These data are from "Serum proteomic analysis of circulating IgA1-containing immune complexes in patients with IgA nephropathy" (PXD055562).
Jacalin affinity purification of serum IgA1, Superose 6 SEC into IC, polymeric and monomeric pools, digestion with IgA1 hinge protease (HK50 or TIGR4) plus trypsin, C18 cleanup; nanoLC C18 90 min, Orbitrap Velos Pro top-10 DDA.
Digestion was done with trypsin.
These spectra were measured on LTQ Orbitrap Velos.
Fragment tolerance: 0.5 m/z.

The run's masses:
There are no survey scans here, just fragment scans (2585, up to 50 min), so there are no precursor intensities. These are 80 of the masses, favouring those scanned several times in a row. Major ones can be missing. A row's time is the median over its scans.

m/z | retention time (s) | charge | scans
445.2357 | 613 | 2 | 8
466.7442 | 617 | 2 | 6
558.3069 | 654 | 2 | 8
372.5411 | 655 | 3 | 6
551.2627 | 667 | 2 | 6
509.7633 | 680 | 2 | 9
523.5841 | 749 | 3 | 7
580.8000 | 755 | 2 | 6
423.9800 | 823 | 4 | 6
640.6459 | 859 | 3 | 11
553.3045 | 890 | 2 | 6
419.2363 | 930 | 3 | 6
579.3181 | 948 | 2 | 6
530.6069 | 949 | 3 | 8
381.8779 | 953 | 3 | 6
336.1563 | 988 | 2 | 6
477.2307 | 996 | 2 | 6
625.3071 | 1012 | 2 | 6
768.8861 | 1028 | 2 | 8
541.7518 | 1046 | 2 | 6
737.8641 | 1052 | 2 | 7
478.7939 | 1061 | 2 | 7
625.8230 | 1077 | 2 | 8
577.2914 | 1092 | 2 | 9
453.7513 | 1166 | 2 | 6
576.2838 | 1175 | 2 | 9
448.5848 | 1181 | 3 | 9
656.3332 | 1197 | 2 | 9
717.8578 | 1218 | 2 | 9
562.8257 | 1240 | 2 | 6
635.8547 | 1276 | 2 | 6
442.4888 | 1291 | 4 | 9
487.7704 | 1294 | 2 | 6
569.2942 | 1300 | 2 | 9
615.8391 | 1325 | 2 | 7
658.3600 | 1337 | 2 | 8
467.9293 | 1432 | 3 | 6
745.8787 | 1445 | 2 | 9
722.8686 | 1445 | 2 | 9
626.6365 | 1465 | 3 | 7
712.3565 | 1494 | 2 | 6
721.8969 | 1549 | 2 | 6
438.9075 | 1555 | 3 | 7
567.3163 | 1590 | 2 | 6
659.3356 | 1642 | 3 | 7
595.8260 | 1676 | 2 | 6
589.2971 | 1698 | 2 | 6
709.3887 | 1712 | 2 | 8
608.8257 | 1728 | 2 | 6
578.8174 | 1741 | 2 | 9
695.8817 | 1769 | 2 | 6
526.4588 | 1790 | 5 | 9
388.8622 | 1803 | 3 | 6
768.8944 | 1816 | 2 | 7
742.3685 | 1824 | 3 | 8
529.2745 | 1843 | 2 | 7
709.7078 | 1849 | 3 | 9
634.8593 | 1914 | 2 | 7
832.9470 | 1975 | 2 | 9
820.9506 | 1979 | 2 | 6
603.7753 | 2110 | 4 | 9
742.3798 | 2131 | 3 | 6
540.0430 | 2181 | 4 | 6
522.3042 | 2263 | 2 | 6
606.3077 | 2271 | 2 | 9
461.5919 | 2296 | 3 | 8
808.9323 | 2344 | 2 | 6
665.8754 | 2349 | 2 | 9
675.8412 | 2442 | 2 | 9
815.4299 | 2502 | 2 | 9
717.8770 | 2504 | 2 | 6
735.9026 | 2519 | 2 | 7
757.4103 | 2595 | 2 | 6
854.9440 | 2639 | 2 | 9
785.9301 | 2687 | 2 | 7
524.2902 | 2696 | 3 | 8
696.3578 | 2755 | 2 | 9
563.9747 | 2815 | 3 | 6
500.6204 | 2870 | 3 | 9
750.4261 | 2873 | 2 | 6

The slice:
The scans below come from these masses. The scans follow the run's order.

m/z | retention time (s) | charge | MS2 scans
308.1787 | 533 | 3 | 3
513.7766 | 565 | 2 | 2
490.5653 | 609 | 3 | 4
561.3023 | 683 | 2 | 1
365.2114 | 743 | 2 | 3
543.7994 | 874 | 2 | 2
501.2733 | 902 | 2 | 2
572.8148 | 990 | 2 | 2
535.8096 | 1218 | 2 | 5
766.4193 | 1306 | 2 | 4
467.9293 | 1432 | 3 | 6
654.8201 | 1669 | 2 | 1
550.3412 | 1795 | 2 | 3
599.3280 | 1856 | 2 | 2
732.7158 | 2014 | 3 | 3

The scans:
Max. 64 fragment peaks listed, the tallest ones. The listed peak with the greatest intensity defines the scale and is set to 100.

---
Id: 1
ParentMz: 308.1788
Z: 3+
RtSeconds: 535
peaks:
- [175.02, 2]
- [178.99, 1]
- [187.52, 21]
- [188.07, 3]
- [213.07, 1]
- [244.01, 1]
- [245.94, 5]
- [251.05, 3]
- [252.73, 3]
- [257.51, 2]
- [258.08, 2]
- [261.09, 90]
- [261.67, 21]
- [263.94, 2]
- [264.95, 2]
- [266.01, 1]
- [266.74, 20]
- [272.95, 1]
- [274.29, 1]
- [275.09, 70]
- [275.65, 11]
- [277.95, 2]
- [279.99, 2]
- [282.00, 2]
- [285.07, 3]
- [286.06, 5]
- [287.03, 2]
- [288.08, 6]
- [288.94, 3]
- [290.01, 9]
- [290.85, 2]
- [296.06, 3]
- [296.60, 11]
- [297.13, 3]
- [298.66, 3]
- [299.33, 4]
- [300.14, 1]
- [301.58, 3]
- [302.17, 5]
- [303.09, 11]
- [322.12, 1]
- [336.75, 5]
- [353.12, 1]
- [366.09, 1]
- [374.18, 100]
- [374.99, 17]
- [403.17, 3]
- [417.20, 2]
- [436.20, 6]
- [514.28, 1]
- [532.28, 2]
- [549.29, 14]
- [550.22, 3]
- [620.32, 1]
Sequence: LHQGIAQR
Reliability: confident, 99%
Competing matches: none found
Annotated peaks:
187.52 → y3^2
251.05 → b2
275.09 → b5^2
303.09 → y2
336.75 → y6^2
374.18 → y3
374.99 → y3+i
436.20 → b4
549.29 → b5
550.22 → b5+i

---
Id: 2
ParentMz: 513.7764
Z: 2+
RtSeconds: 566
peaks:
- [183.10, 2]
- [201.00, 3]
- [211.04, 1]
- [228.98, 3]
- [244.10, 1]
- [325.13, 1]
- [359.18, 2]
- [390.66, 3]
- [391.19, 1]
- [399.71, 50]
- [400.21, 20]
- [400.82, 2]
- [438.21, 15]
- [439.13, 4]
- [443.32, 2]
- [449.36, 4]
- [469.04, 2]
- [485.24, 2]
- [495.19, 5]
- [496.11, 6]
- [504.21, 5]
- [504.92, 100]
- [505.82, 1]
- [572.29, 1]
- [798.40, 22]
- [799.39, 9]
Sequence: EVPEEAKPK
Reliability: confident, 98%
Competing matches: none found
Annotated peaks:
201.00 → a2
211.04 → b2-18
228.98 → b2
244.10 → y2
390.66 → y7-18^2
399.71 → y7^2
449.36 → y8^2
504.92 → precursor-18^2
798.40 → y7
799.39 → y7+i

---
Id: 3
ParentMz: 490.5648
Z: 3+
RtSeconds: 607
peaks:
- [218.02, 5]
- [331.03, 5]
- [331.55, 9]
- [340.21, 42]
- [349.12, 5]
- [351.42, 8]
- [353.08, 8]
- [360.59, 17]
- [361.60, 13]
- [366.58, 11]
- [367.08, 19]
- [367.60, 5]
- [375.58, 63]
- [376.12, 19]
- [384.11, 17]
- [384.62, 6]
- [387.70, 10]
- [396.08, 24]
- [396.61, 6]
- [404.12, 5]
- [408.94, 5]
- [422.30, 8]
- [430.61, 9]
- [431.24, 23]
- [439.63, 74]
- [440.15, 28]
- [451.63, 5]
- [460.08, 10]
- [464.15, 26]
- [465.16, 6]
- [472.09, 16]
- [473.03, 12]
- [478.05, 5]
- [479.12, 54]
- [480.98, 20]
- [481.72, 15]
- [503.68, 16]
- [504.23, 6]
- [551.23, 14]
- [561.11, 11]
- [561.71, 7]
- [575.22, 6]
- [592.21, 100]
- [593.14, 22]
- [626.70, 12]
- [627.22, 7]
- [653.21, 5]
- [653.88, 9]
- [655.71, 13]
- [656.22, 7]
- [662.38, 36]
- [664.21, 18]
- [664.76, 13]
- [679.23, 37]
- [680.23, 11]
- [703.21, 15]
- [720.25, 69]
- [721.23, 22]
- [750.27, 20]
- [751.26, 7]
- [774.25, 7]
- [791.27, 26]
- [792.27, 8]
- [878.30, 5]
Sequence: AAAHAEQAQQDMAK
Reliability: confident, 99%
Competing matches: none found
Annotated peaks:
218.02 → y2
340.21 → b7^2
349.12 → y3
360.59 → y6^2
366.58 → b8-18^2
375.58 → b8^2
396.08 → y7^2
404.12 → b5-18
430.61 → b9-18^2
439.63 → b9^2
460.08 → y8^2
464.15 → y4
465.16 → y4+i
503.68 → b10^2
551.23 → b6
561.11 → b11^2
575.22 → y5-17
592.21 → y5
593.14 → y5+i
626.70 → b12^2
653.21 → b13-18^2
662.38 → b13^2
664.21 → y12^2
679.23 → b7
680.23 → b7+i
703.21 → y6-17
720.25 → y6
721.23 → y6+i
750.27 → b8
751.26 → b8+i
774.25 → y7-17
791.27 → y7
792.27 → y7+i
878.30 → b9

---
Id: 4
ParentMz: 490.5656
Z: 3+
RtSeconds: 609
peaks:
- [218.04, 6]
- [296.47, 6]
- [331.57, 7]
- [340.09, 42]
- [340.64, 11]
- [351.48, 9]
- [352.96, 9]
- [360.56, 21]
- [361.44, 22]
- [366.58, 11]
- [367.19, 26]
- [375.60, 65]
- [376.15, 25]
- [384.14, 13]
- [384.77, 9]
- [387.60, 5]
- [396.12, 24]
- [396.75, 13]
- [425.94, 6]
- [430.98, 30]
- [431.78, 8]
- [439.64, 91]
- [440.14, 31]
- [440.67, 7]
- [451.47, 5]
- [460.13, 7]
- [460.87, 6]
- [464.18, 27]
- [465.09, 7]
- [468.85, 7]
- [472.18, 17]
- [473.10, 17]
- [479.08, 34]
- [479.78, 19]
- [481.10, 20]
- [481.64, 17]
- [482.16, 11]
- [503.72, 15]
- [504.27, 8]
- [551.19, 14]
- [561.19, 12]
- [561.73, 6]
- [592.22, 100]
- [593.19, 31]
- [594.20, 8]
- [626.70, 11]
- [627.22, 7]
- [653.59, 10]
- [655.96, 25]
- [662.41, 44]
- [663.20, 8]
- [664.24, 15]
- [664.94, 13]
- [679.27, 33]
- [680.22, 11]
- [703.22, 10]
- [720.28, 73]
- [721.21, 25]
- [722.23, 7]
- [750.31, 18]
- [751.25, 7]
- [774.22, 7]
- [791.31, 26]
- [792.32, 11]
Same precursor as scan 3 and at about the same time. Recurring here: scan 3's y2, y4, y5, y6, y7, y7^2, y8^2 and y12^2.
Sequence: AAAHAEQAQQDMAK
Reliability: confident, 99%
Competing matches: none found
Annotated peaks:
218.04 → y2
340.09 → b7^2
375.60 → b8^2
396.12 → y7^2
439.64 → b9^2
460.13 → y8^2
464.18 → y4
465.09 → y4+i
503.72 → b10^2
551.19 → b6
561.19 → b11^2
592.22 → y5
593.19 → y5+i
626.70 → b12^2
662.41 → b13^2
664.24 → y12^2
679.27 → b7
680.22 → b7+i
703.22 → y6-17
720.28 → y6
721.21 → y6+i
750.31 → b8
751.25 → b8+i
791.31 → y7
792.32 → y7+i

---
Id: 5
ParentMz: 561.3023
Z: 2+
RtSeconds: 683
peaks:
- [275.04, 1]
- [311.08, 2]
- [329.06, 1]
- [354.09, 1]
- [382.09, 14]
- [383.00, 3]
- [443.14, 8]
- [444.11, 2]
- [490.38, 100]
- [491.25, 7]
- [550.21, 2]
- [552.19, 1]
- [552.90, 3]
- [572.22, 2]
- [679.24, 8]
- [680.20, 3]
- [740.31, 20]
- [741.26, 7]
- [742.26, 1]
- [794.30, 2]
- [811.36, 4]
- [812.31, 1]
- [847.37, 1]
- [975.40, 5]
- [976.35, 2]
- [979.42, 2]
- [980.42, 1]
Sequence: AAPAAPAEPAKQ
Reliability: confident, 99%
Competing matches: none found
Annotated peaks:
275.04 → y2
311.08 → b4
382.09 → b5
383.00 → b5+i
443.14 → y4
444.11 → y4+i
490.38 → y10^2
550.21 → b7
572.22 → y5
679.24 → b8
680.20 → b8+i
740.31 → y7
741.26 → y7+i
811.36 → y8
812.31 → y8+i
847.37 → b10
975.40 → b11
976.35 → b11+i
979.42 → y10
980.42 → y10+i

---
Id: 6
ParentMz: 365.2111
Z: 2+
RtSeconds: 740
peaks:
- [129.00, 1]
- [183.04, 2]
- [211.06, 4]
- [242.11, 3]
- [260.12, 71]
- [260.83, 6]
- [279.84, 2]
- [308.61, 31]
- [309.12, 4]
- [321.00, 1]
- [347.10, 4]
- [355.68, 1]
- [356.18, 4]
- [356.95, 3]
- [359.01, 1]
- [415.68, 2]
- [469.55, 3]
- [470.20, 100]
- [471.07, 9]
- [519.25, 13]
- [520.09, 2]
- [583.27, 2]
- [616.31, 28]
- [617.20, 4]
Sequence: IGSDPLK
Reliability: doubtful, 25%
Competing matches: LPDGTVK (doubtful, 20%); VAALDLQ (doubtful, 15%); VAALDIQ (doubtful, 15%)
Annotated peaks (first sequence):
242.11 → y2-18
260.12 → y2
308.61 → y6^2
470.20 → b5
471.07 → b5+i
583.27 → b6
616.31 → y6
617.20 → y6+i

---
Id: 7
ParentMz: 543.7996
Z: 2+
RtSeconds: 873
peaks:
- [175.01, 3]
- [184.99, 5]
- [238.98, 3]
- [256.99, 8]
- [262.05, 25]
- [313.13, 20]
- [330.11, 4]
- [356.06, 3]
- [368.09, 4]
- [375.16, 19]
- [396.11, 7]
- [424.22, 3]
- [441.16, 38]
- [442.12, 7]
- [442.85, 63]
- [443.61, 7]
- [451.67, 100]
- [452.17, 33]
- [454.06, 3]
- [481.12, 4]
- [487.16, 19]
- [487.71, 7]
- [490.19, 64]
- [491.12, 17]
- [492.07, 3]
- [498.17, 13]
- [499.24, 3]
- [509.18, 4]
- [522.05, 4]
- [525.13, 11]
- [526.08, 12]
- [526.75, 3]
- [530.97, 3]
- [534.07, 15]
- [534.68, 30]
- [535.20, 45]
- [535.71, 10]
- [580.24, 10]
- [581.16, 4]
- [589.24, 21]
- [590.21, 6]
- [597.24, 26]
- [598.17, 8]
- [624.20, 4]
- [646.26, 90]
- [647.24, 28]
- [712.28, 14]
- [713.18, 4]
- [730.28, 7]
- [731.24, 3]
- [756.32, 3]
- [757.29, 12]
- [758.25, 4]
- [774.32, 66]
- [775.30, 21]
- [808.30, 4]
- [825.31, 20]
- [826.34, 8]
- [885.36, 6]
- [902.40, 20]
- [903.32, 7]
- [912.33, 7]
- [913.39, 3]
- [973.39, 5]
Sequence: LAQQGVDISR
Reliability: confident, 99%
Competing matches: none found
Annotated peaks:
175.01 → y1
184.99 → b2
262.05 → y2
313.13 → b3
375.16 → y3
424.22 → b4-17
441.16 → b4
442.12 → b4+i
442.85 → y8-18^2
451.67 → y8^2
481.12 → b5-17
487.16 → y9^2
490.19 → y4
491.12 → y4+i
498.17 → b5
499.24 → b5+i
535.20 → precursor-18^2
580.24 → b6-17
581.16 → b6-17+i
589.24 → y5
590.21 → y5+i
597.24 → b6
598.17 → b6+i
646.26 → y6
647.24 → y6+i
712.28 → b7
713.18 → b7+i
756.32 → y7-18
757.29 → y7-17
758.25 → y7-17+i
774.32 → y7
775.30 → y7+i
808.30 → b8-17
825.31 → b8
826.34 → b8+i
885.36 → y8-17
902.40 → y8
903.32 → y8+i
912.33 → b9
913.39 → b9+i
973.39 → y9

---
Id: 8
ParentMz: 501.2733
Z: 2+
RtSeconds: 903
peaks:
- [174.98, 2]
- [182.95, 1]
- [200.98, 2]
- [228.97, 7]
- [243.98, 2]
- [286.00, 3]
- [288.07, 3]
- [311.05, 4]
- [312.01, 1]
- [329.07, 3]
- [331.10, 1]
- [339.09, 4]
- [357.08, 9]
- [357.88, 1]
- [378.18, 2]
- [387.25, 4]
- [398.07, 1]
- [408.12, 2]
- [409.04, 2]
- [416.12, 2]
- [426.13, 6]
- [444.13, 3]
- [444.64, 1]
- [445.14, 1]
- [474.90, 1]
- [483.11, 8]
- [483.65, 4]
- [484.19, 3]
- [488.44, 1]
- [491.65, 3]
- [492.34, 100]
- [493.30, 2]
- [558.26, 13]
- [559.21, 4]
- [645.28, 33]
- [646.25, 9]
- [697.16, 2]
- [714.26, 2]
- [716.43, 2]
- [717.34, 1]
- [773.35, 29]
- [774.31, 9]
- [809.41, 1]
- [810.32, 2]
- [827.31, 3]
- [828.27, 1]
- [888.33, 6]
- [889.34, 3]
Sequence: IDGASGNVLR
Reliability: confident, 99%
Competing matches: none found
Annotated peaks:
228.97 → b2
286.00 → b3
288.07 → y2
329.07 → a4
339.09 → b4-18
357.08 → b4
416.12 → a5
426.13 → b5-18
444.13 → b5
483.11 → b6-18
492.34 → precursor-18^2
558.26 → y5
559.21 → y5+i
645.28 → y6
646.25 → y6+i
714.26 → b8
716.43 → y7
717.34 → y7+i
773.35 → y8
774.31 → y8+i
827.31 → b9
828.27 → b9+i
888.33 → y9
889.34 → y9+i

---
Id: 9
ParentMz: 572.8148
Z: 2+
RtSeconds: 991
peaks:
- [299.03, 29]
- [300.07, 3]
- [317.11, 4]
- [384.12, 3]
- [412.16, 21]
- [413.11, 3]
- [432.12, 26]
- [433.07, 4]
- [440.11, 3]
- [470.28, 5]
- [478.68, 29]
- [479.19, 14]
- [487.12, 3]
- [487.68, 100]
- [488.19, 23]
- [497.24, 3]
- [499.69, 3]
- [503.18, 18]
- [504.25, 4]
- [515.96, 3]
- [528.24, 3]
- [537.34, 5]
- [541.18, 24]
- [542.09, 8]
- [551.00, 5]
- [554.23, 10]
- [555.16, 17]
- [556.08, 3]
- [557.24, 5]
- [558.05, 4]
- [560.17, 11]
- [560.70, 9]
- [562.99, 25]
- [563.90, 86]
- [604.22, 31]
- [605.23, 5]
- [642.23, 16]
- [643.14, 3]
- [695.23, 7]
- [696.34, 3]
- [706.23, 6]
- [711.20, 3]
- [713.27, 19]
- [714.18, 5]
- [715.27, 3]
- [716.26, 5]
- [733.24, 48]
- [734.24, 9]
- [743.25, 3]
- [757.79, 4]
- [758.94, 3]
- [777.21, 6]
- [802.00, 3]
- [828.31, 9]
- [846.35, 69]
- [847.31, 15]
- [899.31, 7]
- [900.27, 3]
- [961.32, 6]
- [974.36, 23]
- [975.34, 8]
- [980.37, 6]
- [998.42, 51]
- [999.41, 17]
Sequence: AVQIETADAVK
Reliability: confident, 99%
Competing matches: none found
Annotated peaks:
299.03 → b3
317.11 → y3
384.12 → a4
412.16 → b4
413.11 → b4+i
432.12 → y4
433.07 → y4+i
478.68 → y9-18^2
487.68 → y9^2
503.18 → y5
504.25 → y5+i
541.18 → b5
542.09 → b5+i
563.90 → precursor-18^2
604.22 → y6
605.23 → y6+i
642.23 → b6
643.14 → b6+i
695.23 → b7-18
713.27 → b7
714.18 → b7+i
716.26 → y7-17
733.24 → y7
734.24 → y7+i
828.31 → b8
846.35 → y8
847.31 → y8+i
899.31 → b9
900.27 → b9+i
974.36 → y9
975.34 → y9+i
980.37 → b10-18
998.42 → b10
999.41 → b10+i

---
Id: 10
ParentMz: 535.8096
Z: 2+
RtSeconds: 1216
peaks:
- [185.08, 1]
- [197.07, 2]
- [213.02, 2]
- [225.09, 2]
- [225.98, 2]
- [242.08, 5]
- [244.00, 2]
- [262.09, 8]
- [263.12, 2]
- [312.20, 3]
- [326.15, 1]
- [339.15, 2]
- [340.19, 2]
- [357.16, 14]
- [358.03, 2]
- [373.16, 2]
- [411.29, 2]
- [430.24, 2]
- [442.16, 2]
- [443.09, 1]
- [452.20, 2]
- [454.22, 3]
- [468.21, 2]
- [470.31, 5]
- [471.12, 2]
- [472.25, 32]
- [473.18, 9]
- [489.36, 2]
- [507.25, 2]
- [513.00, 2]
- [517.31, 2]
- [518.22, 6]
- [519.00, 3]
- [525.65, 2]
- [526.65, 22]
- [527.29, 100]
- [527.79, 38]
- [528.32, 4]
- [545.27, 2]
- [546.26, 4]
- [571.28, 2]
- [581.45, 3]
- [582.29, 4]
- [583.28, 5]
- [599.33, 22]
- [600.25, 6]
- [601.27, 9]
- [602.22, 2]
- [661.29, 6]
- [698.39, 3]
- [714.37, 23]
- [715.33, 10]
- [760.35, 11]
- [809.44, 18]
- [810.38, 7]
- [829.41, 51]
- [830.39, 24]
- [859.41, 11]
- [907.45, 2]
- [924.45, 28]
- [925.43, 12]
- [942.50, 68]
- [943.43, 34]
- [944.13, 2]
Sequence: KLDLEPIDK
Reliability: confident, 99%
Competing matches: none found
Annotated peaks:
225.09 → b2-17
242.08 → b2
262.09 → y2
340.19 → b3-17
357.16 → b3
358.03 → b3+i
454.22 → y4-18
470.31 → b4
471.12 → b4+i
472.25 → y4
473.18 → y4+i
526.65 → precursor-18^2
527.79 → precursor-17^2
581.45 → b5-18
582.29 → b5-17
583.28 → y5-18
599.33 → b5
600.25 → b5+i
601.27 → y5
602.22 → y5+i
714.37 → y6
715.33 → y6+i
809.44 → b7
810.38 → b7+i
829.41 → y7
830.39 → y7+i
924.45 → b8
942.50 → y8
943.43 → y8+i

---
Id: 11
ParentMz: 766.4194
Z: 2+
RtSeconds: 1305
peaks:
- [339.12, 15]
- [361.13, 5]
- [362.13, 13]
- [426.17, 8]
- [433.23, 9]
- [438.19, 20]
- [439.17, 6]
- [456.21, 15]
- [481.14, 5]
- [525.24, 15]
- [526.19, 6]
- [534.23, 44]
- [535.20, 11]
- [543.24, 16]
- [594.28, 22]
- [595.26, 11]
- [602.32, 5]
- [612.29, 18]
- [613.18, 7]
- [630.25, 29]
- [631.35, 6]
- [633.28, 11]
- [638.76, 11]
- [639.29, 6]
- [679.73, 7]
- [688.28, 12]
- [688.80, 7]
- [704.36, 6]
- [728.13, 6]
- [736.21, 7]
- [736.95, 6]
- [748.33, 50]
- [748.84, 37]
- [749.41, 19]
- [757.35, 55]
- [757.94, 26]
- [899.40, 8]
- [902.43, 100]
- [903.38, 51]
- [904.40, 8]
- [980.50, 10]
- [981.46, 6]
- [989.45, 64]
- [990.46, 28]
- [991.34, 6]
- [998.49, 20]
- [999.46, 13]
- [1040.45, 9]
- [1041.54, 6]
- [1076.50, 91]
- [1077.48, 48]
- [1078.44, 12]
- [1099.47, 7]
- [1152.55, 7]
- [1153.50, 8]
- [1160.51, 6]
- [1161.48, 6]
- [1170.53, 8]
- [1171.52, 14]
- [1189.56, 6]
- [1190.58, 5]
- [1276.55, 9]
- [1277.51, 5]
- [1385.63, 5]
Sequence: GVVSLSSPTAVTASQK
Reliability: confident, 99%
Competing matches: none found
Annotated peaks:
362.13 → y3
433.23 → y4
438.19 → b5-18
456.21 → b5
525.24 → b6-18
534.23 → y5
535.20 → y5+i
543.24 → b6
602.32 → a7
612.29 → b7-18
613.18 → b7-18+i
630.25 → b7
631.35 → b7+i
633.28 → y6
638.76 → y13^2
688.28 → y14^2
704.36 → y7
757.35 → precursor-18^2
899.40 → b10
902.43 → y9
903.38 → y9+i
980.50 → b11-18
981.46 → b11-18+i
989.45 → y10
990.46 → y10+i
998.49 → b11
999.46 → b11+i
1076.50 → y11
1077.48 → y11+i
1099.47 → b12
1152.55 → b13-18
1153.50 → b13-17
1170.53 → b13
1171.52 → y12-18
1189.56 → y12
1190.58 → y12+i
1276.55 → y13
1277.51 → y13+i
1385.63 → b15

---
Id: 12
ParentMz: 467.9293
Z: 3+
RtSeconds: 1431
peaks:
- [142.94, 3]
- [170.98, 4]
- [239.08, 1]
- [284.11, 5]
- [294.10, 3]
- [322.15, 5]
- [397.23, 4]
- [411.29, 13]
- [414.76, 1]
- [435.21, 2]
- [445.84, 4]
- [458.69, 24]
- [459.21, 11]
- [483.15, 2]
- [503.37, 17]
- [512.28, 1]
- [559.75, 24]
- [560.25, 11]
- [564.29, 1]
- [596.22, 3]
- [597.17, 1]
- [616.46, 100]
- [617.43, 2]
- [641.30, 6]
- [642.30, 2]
Sequence: GILLDGSSVAGEKR
Reliability: leaning, 80%
Competing matches: GILLDGSSIAGDKR (doubtful, 10%)
More than one sequence is compatible with the scan.
Annotated peaks (first sequence):
170.98 → b2
284.11 → b3
397.23 → b4
411.29 → y12^3
445.84 → y9^2
503.37 → y10^2
512.28 → b5
559.75 → y11^2
560.25 → y5
616.46 → y12^2
641.30 → y6-18
642.30 → y6-18+i

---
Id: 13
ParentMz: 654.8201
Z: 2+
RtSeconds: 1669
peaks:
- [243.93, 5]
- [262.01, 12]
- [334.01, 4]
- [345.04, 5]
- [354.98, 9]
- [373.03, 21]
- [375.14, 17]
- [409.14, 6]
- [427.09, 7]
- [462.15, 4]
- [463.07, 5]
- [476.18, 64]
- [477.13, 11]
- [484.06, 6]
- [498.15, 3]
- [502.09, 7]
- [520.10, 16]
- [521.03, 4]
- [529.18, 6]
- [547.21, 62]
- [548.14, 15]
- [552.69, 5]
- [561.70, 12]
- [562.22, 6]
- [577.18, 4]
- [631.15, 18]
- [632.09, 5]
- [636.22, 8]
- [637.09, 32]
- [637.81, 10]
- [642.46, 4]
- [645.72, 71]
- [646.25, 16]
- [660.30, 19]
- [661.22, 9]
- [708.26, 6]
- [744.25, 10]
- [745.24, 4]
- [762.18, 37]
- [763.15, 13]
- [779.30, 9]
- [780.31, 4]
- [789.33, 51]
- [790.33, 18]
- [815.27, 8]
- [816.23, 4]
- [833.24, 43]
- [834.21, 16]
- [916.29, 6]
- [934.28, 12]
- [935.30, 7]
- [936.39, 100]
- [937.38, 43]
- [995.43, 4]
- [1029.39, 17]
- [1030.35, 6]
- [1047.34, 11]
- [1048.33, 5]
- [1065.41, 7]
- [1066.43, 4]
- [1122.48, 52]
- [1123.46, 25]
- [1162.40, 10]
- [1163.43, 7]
Sequence: GEGEFEIATIDK
Reliability: tentative, 50%
Competing matches: GEGEFEIATLDK (tentative, 50%)
The sequence fits with Ile and with Leu.
Annotated peaks (first sequence):
243.93 → b3
262.01 → y2
345.04 → a4
354.98 → b4-18
373.03 → b4
375.14 → y3
476.18 → y4
477.13 → y4+i
502.09 → b5-18
520.10 → b5
521.03 → b5+i
529.18 → y5-18
547.21 → y5
548.14 → y5+i
552.69 → y10-18^2
561.70 → y10^2
631.15 → b6-18
632.09 → b6-18+i
645.72 → precursor-18^2
660.30 → y6
661.22 → y6+i
744.25 → b7-18
762.18 → b7
763.15 → b7+i
789.33 → y7
790.33 → y7+i
815.27 → b8-18
816.23 → b8-18+i
833.24 → b8
834.21 → b8+i
916.29 → b9-18
934.28 → b9
935.30 → b9+i
936.39 → y8
937.38 → y8+i
1029.39 → b10-18
1030.35 → b10-18+i
1047.34 → b10
1065.41 → y9
1066.43 → y9+i
1122.48 → y10
1123.46 → y10+i
1162.40 → b11
1163.43 → b11+i

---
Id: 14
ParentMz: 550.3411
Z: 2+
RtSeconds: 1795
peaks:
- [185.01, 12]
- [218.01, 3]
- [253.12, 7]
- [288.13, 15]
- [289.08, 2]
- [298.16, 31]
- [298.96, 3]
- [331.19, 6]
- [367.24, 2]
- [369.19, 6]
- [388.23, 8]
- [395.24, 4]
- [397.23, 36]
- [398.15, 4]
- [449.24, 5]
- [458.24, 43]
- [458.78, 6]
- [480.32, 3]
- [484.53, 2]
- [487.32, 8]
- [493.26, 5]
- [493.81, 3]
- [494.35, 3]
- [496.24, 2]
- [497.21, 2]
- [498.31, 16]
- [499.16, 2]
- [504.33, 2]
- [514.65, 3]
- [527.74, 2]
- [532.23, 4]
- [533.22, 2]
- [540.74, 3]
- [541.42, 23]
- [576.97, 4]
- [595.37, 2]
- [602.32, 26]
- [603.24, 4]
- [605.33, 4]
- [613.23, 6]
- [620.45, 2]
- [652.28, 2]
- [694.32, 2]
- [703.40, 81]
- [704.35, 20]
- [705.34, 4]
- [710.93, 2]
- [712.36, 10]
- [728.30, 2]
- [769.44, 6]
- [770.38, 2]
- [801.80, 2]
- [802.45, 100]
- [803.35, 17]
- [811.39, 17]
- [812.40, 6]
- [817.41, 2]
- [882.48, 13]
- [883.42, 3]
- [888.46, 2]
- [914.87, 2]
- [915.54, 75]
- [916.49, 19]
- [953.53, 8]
Sequence: ALIVTDVGLAK
Reliability: confident, 99%
Competing matches: none found
Annotated peaks:
185.01 → b2
218.01 → y2
298.16 → b3
331.19 → y3
369.19 → a4
388.23 → y4
397.23 → b4
398.15 → b4+i
458.24 → y9^2
480.32 → b5-18
487.32 → y5
498.31 → b5
499.16 → b5+i
541.42 → precursor-18^2
595.37 → b6-18
602.32 → y6
603.24 → y6+i
613.23 → b6
703.40 → y7
704.35 → y7+i
712.36 → b7
769.44 → b8
770.38 → b8+i
802.45 → y8
803.35 → y8+i
882.48 → b9
883.42 → b9+i
915.54 → y9
916.49 → y9+i
953.53 → b10

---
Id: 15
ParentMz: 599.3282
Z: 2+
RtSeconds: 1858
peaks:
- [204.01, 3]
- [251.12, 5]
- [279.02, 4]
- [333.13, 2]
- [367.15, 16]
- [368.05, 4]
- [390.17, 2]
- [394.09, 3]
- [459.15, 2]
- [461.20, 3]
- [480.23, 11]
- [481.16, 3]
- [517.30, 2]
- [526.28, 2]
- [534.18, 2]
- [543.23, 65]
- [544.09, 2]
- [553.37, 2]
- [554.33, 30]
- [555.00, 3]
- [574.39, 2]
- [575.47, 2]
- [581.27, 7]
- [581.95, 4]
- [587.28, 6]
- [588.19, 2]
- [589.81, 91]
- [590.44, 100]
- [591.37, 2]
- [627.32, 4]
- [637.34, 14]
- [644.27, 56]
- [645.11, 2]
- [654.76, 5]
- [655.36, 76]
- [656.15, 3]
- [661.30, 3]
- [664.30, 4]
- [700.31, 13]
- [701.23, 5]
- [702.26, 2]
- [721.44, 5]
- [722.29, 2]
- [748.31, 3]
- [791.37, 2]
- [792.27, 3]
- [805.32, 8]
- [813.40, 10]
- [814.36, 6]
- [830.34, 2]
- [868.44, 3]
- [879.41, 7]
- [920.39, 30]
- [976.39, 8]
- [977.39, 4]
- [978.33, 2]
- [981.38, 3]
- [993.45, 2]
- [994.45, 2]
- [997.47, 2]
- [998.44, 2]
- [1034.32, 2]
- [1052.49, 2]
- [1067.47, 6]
Sequence: IVDLLTPGNANA
Reliability: leaning, 65%
Competing matches: none found
Annotated peaks:
204.01 → y2
543.23 → y6
544.09 → y6+i
554.33 → b5
590.44 → precursor-18^2
637.34 → b6-18
644.27 → y7
645.11 → y7+i
655.36 → b6
976.39 → b10-18
1067.47 → y11-17

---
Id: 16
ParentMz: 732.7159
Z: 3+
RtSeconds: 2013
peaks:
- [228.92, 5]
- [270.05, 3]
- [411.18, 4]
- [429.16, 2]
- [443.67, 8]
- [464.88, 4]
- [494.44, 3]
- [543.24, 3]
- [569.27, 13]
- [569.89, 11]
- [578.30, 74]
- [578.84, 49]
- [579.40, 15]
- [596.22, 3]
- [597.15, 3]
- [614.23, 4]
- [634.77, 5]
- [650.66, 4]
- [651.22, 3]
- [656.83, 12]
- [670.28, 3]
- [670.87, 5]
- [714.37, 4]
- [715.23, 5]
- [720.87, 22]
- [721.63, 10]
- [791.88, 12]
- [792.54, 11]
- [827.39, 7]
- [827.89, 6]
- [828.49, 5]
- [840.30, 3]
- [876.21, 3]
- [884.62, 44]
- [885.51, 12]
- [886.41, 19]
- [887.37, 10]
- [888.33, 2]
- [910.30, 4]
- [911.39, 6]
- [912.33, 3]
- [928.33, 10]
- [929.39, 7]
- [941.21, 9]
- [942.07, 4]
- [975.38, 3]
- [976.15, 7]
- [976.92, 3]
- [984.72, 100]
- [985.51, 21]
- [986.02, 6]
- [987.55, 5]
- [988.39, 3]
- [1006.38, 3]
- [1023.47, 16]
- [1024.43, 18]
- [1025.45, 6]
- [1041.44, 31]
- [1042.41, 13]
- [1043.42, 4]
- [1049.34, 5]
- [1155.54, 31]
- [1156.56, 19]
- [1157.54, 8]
Sequence: VESLNANEAIPATPTSIHFGK
Reliability: confident, 99%
Competing matches: none found
Annotated peaks:
228.92 → b2
411.18 → b4-18
429.16 → b4
543.24 → b5
569.27 → y11-18^2
569.89 → b11^2
578.30 → y11^2
614.23 → b6
634.77 → y12^2
656.83 → y19^3
791.88 → y15^2
827.39 → y16^2
840.30 → b8-17
884.62 → y17^2
886.41 → y8
887.37 → y8+i
910.30 → b9-18
911.39 → b9-17
912.33 → b9-17+i
928.33 → b9
929.39 → b9+i
941.21 → y18^2
984.72 → y19^2
987.55 → y9
988.39 → y9+i
1023.47 → b10-18
1024.43 → b10-17
1041.44 → b10
1042.41 → b10+i
1155.54 → y11
1156.56 → y11+i

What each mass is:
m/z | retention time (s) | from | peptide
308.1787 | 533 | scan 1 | LHQGIAQR
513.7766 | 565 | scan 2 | EVPEEAKPK
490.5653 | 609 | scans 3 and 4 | AAAHAEQAQQDMAK
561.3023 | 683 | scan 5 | AAPAAPAEPAKQ
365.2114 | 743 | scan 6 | IGSDPLK (only a guess)
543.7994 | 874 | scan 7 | LAQQGVDISR
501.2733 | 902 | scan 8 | IDGASGNVLR
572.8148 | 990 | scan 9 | AVQIETADAVK
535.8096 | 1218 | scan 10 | KLDLEPIDK
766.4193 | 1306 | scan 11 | GVVSLSSPTAVTASQK
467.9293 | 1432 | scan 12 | GILLDGSSVAGEKR (uncertain)
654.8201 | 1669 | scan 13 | GEGEFEIATIDK (I or L uncertain)
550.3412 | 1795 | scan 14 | ALIVTDVGLAK
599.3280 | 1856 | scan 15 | IVDLLTPGNANA (uncertain)
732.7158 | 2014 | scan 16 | VESLNANEAIPATPTSIHFGK